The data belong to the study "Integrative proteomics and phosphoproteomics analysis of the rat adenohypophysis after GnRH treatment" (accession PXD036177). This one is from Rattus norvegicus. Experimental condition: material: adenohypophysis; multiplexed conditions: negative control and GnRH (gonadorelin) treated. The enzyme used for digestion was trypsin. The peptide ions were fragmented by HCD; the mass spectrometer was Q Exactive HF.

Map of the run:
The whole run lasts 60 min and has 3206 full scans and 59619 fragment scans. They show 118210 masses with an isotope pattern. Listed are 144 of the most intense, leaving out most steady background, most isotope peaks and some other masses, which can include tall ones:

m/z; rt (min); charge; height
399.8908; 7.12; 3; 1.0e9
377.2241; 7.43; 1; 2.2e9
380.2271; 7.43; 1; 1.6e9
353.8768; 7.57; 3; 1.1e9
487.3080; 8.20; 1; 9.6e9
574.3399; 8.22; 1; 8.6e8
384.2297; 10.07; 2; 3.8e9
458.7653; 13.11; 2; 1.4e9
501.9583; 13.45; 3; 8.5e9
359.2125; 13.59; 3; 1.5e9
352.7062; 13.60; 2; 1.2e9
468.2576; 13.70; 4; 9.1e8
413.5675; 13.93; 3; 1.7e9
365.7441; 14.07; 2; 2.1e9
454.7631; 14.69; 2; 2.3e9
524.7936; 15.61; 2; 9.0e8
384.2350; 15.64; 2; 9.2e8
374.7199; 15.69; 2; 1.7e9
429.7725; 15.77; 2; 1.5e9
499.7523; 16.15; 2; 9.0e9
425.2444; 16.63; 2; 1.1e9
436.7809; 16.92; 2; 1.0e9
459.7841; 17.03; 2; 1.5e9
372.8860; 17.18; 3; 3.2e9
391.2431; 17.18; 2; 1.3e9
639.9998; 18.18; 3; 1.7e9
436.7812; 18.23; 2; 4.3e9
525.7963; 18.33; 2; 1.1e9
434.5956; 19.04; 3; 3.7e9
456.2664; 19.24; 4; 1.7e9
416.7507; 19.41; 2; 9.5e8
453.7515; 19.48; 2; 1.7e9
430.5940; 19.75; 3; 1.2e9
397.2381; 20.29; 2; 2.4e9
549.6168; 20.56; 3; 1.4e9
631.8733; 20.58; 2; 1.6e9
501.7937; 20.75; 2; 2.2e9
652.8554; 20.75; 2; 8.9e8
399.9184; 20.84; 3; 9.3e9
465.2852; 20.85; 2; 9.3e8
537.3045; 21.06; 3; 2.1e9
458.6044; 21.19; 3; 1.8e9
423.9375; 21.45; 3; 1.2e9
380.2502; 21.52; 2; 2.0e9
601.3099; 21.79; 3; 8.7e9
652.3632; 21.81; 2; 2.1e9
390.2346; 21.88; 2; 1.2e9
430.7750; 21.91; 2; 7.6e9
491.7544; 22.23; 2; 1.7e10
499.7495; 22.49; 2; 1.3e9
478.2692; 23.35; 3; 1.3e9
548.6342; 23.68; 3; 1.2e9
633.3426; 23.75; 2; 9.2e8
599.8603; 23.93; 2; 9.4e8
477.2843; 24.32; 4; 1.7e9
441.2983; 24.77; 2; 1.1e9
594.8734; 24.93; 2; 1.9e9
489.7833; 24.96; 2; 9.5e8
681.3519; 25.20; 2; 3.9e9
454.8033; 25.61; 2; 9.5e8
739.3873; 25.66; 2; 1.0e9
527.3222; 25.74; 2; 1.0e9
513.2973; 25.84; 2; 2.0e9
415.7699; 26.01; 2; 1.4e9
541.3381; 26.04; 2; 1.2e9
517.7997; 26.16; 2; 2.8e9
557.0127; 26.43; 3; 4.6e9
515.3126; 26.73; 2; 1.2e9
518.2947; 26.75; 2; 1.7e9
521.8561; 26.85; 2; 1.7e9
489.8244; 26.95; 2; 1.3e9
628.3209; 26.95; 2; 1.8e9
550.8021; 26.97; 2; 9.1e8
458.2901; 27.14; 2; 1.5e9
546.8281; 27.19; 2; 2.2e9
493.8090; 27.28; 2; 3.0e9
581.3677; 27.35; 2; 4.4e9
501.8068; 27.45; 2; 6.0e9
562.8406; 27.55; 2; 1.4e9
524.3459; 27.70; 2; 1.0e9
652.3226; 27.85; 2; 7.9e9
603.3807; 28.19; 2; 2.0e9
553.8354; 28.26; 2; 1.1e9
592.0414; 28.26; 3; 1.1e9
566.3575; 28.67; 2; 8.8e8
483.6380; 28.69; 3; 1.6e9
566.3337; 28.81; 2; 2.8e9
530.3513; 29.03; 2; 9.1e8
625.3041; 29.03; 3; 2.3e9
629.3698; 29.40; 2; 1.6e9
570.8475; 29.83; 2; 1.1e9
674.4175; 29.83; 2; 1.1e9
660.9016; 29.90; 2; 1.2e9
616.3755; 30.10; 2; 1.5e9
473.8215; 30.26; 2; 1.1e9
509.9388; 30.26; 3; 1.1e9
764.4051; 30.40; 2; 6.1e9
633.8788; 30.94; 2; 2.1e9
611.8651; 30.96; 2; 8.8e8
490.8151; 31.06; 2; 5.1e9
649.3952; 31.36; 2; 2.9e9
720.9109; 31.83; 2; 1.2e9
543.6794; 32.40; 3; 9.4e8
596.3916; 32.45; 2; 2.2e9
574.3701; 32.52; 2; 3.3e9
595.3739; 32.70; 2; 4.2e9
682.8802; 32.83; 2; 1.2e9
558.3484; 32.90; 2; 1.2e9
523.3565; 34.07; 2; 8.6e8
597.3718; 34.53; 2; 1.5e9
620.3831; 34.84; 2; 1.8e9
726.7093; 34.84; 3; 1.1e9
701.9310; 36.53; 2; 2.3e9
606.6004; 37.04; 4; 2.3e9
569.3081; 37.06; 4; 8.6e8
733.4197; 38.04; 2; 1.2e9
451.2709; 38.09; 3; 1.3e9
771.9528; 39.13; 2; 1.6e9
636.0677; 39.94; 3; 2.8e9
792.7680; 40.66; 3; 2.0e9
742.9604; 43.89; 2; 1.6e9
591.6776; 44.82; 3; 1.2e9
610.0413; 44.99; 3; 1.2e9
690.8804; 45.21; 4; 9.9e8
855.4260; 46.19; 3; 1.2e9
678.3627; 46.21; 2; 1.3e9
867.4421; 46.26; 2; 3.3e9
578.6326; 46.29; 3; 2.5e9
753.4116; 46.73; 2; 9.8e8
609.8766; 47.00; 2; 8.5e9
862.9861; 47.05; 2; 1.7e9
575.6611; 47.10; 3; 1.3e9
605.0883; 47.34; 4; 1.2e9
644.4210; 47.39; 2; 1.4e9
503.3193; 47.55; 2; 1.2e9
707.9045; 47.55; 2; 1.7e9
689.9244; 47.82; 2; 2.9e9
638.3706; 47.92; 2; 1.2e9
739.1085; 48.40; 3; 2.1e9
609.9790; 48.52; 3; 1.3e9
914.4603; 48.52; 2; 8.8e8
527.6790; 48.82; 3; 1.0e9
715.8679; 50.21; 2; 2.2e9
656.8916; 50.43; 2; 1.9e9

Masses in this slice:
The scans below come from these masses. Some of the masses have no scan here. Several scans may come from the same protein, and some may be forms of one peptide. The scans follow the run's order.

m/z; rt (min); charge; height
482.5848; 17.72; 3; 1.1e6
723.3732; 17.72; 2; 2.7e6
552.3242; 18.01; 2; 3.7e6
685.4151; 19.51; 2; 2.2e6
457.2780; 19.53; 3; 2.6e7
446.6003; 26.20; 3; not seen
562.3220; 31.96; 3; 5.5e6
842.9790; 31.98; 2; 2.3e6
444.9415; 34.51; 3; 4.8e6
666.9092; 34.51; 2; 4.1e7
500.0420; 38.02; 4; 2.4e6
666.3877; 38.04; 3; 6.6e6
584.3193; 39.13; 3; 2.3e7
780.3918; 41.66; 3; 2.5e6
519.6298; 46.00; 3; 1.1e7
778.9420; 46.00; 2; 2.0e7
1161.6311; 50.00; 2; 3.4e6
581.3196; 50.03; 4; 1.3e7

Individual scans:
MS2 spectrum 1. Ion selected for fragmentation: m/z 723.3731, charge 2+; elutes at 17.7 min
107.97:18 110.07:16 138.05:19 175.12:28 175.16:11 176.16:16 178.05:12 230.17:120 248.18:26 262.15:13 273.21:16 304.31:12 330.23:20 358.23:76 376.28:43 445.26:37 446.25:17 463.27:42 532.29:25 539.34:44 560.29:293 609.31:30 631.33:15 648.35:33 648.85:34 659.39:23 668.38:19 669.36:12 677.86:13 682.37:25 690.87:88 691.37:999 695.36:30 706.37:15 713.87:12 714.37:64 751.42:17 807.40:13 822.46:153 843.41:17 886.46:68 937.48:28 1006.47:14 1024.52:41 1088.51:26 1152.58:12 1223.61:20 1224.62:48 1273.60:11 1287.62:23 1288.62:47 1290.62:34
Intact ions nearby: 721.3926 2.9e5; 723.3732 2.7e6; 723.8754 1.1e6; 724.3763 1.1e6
Interpreted peaks:
mz,ion
376.28,y1
539.34,y2
668.38,y3
886.46,y5
1088.51,y7
358.23,b1
445.26,b2
560.29,b3
631.33,b4
751.42,y4-64
822.46,y5-64
937.48,y6-64
1024.52,y7-64
843.41,b6-64
1006.47,b7-64
330.23,a1
532.29,a3
691.37,parent-64(2+)
714.37,parent-18(2+)
230.17,tag ion
Best match: (+229.16)-QSN(+0.98)AM(+15.99)EYK(+229.16)
Estimated probability: 99%
Source protein: Calnexin (Canx, P35565)

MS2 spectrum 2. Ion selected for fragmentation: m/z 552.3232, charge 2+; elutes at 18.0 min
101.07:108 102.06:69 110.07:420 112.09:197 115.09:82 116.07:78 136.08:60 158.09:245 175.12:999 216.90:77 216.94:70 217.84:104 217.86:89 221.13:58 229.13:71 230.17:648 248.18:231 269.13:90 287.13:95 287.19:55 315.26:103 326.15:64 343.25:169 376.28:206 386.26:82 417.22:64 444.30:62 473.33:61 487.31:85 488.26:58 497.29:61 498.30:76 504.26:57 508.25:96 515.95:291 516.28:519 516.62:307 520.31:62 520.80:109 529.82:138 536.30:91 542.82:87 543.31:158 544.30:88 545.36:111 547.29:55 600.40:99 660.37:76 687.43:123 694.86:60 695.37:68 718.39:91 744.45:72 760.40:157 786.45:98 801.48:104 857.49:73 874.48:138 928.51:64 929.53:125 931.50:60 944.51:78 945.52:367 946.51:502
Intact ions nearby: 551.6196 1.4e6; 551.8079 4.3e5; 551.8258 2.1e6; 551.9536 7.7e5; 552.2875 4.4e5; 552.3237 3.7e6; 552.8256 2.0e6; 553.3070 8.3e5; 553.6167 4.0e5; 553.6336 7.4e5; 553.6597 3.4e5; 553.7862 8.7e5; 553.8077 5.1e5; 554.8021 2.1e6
Interpreted peaks:
mz,ion
175.12,y1
417.22,y4
504.26,y5
718.39,y7
287.19,b1
386.26,b2
487.31,b3
600.40,b4
687.43,b5
744.45,b6
801.48,b7
929.53,b8
158.09,y1-17
543.31,parent-18(2+)
101.07,Imm-Q
112.09,Imm-R-17
230.17,tag ion
Best match: (+229.16)-GVTLSGGQR
Estimated probability: 99%
Source protein: ATP-binding cassette sub-family C member 10 (Abcc10, D3ZX04)

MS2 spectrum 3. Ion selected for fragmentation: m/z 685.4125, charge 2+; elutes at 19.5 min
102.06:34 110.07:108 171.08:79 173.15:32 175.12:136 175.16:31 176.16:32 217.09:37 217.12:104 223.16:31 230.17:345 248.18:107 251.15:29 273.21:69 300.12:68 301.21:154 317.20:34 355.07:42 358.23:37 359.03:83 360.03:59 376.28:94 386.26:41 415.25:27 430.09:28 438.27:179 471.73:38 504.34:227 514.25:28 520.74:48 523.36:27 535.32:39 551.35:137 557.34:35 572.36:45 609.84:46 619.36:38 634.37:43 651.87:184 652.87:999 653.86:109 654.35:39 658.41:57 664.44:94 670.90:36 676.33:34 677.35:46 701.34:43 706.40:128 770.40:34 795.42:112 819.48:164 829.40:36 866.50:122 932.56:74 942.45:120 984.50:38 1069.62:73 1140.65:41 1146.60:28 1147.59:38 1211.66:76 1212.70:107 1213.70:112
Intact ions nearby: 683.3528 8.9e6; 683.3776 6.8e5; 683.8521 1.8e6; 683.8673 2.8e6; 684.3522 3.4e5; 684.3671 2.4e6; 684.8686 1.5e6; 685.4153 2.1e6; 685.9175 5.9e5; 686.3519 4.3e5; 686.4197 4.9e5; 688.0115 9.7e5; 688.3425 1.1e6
Interpreted peaks:
mz,ion
376.28,y1
504.34,y2
619.36,y3
706.40,y4
819.48,y5
932.56,y6
1069.62,y7
535.32,y7(2+)
301.21,b1
438.27,b2
551.35,b3
664.44,b4
866.50,b6
273.21,a1
523.36,a3
110.07,Imm-H
230.17,tag ion
Best match: (+229.16)-AHIISDQK(+229.16)
Estimated probability: 99%
Source protein: Cullin-4B (Cul4b, A6JMK5)

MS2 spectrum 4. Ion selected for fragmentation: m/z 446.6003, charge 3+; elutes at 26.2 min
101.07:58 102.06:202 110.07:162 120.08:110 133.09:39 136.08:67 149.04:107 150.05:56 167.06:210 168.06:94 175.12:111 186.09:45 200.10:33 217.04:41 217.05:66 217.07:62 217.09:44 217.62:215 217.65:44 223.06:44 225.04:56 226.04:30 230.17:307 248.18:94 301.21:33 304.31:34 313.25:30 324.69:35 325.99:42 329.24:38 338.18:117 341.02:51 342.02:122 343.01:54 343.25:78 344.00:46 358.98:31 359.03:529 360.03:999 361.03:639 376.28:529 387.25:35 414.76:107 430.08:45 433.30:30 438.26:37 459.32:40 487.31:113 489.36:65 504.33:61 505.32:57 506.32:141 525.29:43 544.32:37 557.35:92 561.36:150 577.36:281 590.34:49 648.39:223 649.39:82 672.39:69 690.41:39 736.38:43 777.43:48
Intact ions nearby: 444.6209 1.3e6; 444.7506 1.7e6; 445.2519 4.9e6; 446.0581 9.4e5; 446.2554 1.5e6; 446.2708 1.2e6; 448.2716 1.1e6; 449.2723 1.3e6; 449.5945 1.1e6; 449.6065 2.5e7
Interpreted peaks:
mz,ion
376.28,y1
504.33,y2
561.36,y3
343.25,b1
506.32,b2
577.36,b3
648.39,b4
777.43,b5
487.31,y2-17
544.32,y3-17
672.39,y4-18
101.07,Imm-Q
102.06,Imm-E
136.08,Imm-Y
230.17,tag ion
Best match: (+229.16)-LYAAEGQK(+229.16)
Estimated probability: 99%
Source protein: Cullin-4B (Cul4b, A6JMK5)

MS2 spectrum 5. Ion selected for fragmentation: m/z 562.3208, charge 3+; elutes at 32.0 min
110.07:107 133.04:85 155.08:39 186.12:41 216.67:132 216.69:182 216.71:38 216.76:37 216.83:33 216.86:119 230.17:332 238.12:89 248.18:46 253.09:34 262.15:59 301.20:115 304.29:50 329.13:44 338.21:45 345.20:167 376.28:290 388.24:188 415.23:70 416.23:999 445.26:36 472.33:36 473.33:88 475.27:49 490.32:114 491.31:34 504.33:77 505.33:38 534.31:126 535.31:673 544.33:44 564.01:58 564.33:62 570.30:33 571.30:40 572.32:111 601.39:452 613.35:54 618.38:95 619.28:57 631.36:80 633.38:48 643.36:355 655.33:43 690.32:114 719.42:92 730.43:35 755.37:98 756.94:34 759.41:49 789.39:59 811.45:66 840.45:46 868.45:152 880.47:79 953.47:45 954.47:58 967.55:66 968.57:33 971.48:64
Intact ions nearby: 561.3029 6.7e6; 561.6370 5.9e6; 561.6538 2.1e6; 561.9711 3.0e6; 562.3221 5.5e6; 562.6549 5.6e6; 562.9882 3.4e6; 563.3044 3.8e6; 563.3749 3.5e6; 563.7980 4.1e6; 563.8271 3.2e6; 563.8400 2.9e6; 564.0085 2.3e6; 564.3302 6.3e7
Interpreted peaks:
mz,ion
376.28,y1
504.33,y2
601.39,y3
301.20,y3(2+)
572.32,b3
643.36,b4
811.45,b6
971.48,b7
953.47,b7-18
445.26,a2
544.33,a3
329.13,int(PAC(+57.02))
133.04,Imm-C(cam)
230.17,tag ion
Best match: (+229.16)-ENVAPAC(+57.02)LPQK(+229.16)
Estimated probability: 99%
Source protein: Coagulation factor X (F10, Q63207)

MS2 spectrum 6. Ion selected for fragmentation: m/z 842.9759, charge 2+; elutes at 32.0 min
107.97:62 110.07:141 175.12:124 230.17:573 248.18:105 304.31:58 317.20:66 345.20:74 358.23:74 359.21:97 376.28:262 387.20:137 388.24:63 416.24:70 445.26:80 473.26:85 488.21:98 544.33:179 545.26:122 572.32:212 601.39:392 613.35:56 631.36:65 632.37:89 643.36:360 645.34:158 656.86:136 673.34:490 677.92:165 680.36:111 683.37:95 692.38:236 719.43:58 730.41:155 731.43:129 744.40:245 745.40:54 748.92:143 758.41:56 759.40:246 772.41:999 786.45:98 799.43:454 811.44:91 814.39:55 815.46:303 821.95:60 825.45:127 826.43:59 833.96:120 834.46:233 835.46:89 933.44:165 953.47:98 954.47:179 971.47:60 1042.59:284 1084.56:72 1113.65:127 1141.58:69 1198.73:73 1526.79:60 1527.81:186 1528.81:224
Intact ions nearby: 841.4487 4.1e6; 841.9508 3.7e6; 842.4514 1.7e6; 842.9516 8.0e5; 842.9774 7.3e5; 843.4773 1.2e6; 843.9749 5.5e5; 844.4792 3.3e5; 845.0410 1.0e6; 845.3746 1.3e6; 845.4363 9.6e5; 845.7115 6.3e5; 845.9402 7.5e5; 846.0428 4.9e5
Same neutral mass as scan 5, in a different charge state and at about the same time. The peaks in common include that scan's b3, b4, b6, b7, y1 and y3.
Interpreted peaks:
mz,ion
376.28,y1
601.39,y3
1042.59,y7
359.21,b1
473.26,b2
572.32,b3
643.36,b4
811.44,b6
971.47,b7
1084.56,b8
953.47,b7-18
954.47,b7-17
445.26,a2
544.33,a3
834.46,parent-17(2+)
230.17,tag ion
Best match: (+229.16)-ENVAPAC(+57.02)LPQK(+229.16)
Estimated probability: 99%
Source protein: Coagulation factor X (F10, Q63207)

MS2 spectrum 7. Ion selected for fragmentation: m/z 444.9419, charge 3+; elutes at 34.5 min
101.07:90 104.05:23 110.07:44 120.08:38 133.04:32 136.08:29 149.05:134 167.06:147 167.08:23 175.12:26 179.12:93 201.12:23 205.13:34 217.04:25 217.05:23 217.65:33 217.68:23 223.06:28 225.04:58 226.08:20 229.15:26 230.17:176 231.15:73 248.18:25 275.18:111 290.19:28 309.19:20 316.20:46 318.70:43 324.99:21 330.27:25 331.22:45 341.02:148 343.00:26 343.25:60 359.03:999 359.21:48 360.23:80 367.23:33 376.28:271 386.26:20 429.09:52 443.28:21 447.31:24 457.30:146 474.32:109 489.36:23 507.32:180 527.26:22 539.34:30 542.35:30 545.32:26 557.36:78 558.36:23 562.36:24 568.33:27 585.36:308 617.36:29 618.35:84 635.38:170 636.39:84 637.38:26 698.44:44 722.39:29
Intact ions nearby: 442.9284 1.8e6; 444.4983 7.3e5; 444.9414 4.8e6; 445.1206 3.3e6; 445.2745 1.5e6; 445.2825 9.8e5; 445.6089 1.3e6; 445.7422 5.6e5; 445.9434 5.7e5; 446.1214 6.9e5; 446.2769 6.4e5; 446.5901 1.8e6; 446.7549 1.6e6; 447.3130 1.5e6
Interpreted peaks:
mz,ion
376.28,y1
507.32,y2
635.38,y3
343.25,b1
457.30,b2
585.36,b3
698.44,b4
617.36,y3-18
618.35,y3-17
568.33,b3-17
557.36,a3
101.07,Imm-Q
104.05,Imm-M
230.17,tag ion
Best match: (+229.16)-INQIQMK(+229.16)
Estimated probability: 99%
Source protein: Cullin-4B (Cul4b, A6JMK5)

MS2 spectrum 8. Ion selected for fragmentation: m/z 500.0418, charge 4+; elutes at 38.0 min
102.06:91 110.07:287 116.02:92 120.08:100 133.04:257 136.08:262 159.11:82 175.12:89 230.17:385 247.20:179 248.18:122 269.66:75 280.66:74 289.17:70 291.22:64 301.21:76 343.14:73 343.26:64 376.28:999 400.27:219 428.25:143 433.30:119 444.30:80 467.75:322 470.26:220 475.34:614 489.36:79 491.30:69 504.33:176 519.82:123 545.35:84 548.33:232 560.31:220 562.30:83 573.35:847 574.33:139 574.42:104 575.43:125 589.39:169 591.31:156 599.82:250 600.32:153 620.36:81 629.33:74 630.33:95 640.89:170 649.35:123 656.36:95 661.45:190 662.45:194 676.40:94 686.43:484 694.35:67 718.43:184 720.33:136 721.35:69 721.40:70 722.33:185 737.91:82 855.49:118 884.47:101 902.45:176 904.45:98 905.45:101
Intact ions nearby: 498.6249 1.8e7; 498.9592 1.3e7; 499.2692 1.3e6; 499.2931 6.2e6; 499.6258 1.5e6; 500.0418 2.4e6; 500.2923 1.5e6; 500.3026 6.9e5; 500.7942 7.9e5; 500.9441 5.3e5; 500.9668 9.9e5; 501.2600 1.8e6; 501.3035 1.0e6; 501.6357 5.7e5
Interpreted peaks:
mz,ion
376.28,y1
475.34,y2
589.39,y3
718.43,y4
855.49,y5
428.25,y5(2+)
599.82,y8(2+)
656.36,y9(2+)
343.26,b1
444.30,b2
573.35,b3
686.43,b4
591.31,y8-17(2+)
545.35,a3
470.26,int(EIIN)
102.06,Imm-E
110.07,Imm-H
230.17,tag ion
Best match: (+229.16)-LTEIINTQHENVK(+229.16)
Estimated probability: 99%
Source protein: Glycerol-3-phosphate dehydrogenase [NAD(+)], cytoplasmic (Gpd1, O35077)

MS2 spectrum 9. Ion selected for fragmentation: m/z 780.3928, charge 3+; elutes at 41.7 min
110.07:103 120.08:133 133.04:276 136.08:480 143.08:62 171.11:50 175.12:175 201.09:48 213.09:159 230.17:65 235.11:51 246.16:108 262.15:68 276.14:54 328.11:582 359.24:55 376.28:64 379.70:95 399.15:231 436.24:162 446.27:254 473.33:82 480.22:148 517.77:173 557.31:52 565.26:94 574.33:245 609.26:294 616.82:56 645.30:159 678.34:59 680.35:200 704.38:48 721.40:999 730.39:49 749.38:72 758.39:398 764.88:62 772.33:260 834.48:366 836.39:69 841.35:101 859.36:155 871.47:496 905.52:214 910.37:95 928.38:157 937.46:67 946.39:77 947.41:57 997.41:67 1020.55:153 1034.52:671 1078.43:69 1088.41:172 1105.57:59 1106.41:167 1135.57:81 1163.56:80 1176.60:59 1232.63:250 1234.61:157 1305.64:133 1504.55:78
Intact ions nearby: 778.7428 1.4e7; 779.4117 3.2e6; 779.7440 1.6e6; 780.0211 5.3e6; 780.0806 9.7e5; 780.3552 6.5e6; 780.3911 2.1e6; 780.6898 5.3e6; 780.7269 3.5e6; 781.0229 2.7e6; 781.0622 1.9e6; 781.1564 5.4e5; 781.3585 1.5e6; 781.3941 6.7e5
Interpreted peaks:
mz,ion
175.12,y1
262.15,y2
565.26,y5
678.34,y6
749.38,y7
937.46,y9
1163.56,y11
645.30,b4
758.39,b5
871.47,b6
1105.57,b8
1176.60,b9
1305.64,b10
730.39,a5
136.08,Imm-Y
230.17,tag ion
Best match: (+229.16)-DDQGILYAAEPTSAISSESR
Estimated probability: 99%
Source protein: VRK serine/threonine kinase 3 (Vrk3, F7F2H0)

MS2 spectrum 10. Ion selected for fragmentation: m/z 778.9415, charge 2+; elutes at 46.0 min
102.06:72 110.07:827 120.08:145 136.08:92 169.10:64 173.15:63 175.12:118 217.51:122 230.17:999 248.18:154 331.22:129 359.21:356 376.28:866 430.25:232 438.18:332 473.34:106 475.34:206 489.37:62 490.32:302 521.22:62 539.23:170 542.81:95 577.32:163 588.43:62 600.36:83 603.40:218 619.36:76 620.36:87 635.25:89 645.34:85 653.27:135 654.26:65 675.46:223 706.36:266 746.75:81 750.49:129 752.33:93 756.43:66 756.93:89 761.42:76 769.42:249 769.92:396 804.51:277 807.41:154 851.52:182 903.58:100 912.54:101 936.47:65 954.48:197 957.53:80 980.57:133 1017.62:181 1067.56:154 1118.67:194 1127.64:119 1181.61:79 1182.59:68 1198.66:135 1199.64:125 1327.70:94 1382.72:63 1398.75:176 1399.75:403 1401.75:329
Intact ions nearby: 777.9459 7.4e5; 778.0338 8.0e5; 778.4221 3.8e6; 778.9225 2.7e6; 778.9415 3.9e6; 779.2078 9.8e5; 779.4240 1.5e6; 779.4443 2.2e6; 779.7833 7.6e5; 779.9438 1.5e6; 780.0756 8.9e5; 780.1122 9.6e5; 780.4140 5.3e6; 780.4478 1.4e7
Interpreted peaks:
mz,ion
376.28,y1
490.32,y2
603.40,y3
851.52,y5
980.57,y6
1127.64,y7
1198.66,y8
359.21,b1
430.25,b2
577.32,b3
706.36,b4
807.41,b5
954.48,b6
1067.56,b7
1181.61,b8
936.47,b6-18
331.22,a1
102.06,Imm-E
120.08,Imm-F
230.17,tag ion
Best match: (+229.16)-EAFETFINK(+229.16)
Estimated probability: 99%
Source protein: Cullin-4B (Cul4b, A6JMK5)

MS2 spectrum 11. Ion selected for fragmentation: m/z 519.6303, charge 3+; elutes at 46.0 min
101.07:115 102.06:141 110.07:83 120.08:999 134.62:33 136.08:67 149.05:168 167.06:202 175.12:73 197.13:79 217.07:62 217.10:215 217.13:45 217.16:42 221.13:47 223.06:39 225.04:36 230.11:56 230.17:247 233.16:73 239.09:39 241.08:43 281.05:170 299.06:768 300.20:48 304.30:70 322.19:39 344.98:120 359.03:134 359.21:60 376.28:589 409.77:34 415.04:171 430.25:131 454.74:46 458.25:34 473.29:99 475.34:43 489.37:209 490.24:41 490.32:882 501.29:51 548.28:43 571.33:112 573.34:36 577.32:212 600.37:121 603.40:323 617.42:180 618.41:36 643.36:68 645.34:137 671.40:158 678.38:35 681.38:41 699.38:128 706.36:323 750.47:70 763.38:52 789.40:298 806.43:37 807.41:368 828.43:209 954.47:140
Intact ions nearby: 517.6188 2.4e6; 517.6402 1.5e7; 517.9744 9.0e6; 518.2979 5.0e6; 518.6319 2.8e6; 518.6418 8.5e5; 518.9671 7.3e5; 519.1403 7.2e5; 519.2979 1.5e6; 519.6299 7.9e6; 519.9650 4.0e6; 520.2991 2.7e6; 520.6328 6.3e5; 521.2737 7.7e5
The same neutral mass as scan 10, at another charge and at about the same time. Shared peaks include scan 10's b2, b3, b4, b5, b6, y1, y2 and y3.
Interpreted peaks:
mz,ion
376.28,y1
490.32,y2
603.40,y3
750.47,y4
359.21,b1
430.25,b2
577.32,b3
706.36,b4
807.41,b5
954.47,b6
473.29,y2-17
789.40,b5-18
102.06,Imm-E
120.08,Imm-F
230.17,tag ion
Best match: (+229.16)-EAFETFINK(+229.16)
Estimated probability: 99%
Source protein: Cullin-4B (Cul4b, A6JMK5)

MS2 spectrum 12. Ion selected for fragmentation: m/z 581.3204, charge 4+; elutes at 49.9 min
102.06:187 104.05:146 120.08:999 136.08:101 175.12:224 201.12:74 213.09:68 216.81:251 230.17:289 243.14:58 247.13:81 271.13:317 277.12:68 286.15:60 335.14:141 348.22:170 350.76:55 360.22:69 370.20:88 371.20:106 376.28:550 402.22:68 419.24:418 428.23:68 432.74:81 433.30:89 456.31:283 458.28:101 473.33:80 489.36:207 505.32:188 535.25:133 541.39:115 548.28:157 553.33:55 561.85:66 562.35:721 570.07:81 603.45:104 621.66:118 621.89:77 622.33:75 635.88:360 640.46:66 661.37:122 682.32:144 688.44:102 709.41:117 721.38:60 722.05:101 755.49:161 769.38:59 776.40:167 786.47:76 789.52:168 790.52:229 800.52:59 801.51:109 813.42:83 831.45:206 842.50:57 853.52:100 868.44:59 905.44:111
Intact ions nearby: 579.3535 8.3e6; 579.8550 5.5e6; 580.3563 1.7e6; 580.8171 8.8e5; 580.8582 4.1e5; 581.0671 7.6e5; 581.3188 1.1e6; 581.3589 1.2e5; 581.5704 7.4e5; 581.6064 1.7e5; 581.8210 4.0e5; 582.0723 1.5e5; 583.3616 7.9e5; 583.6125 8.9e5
Interpreted peaks:
mz,ion
175.12,y1
419.24,y3
548.28,y4
661.37,y5
776.40,y6
905.44,y7
350.76,b2(2+)
456.31,b4(2+)
562.35,b6(2+)
635.88,b7(2+)
709.41,b8(2+)
831.45,b10(2+)
402.22,y3-17
553.33,b6-18(2+)
213.09,int(PD)
243.14,int(LE)
277.12,int(FE)
102.06,Imm-E
120.08,Imm-F
230.17,tag ion
Best match: (+229.16)-K(+229.16)IPNPDFFEDLEPFR
Estimated probability: 99%
Source protein: Calnexin (Canx, P35565)

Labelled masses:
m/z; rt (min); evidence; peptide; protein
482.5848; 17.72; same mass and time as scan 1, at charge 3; (+229.16)-QSN(+0.98)AM(+15.99)EYK(+229.16); Canx
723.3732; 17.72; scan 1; (+229.16)-QSN(+0.98)AM(+15.99)EYK(+229.16); Canx
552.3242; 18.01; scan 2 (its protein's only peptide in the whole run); (+229.16)-GVTLSGGQR; Abcc10 (rests on one peptide)
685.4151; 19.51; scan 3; (+229.16)-AHIISDQK(+229.16); Cul4b
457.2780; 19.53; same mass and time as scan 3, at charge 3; (+229.16)-AHIISDQK(+229.16); Cul4b
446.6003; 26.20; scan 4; (+229.16)-LYAAEGQK(+229.16); Cul4b
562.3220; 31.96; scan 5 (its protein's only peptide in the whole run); (+229.16)-ENVAPAC(+57.02)LPQK(+229.16); F10 (rests on one peptide)
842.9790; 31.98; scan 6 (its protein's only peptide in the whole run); (+229.16)-ENVAPAC(+57.02)LPQK(+229.16); F10 (rests on one peptide)
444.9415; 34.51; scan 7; (+229.16)-INQIQMK(+229.16); Cul4b
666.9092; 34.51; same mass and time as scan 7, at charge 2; (+229.16)-INQIQMK(+229.16); Cul4b
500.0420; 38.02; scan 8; (+229.16)-LTEIINTQHENVK(+229.16); Gpd1
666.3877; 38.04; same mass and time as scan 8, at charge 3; (+229.16)-LTEIINTQHENVK(+229.16); Gpd1
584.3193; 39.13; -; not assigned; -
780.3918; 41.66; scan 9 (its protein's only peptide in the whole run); (+229.16)-DDQGILYAAEPTSAISSESR; Vrk3 (rests on one peptide)
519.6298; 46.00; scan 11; (+229.16)-EAFETFINK(+229.16); Cul4b
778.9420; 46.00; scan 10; (+229.16)-EAFETFINK(+229.16); Cul4b
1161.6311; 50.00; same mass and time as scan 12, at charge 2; (+229.16)-K(+229.16)IPNPDFFEDLEPFR; Canx
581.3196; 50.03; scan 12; (+229.16)-K(+229.16)IPNPDFFEDLEPFR; Canx

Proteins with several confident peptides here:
- Scans 1 and 12: 2 peptides of Calnexin (Canx, P35565). These scans cover residues 402-416 and 509-516 of its 591 residues.
- Scans 3, 4, 7, 10 and 11: 4 peptides of Cullin-4B (Cul4b, A6JMK5). These scans cover residues 392-399, 454-461, 604-612 and 881-887 of its 971 residues.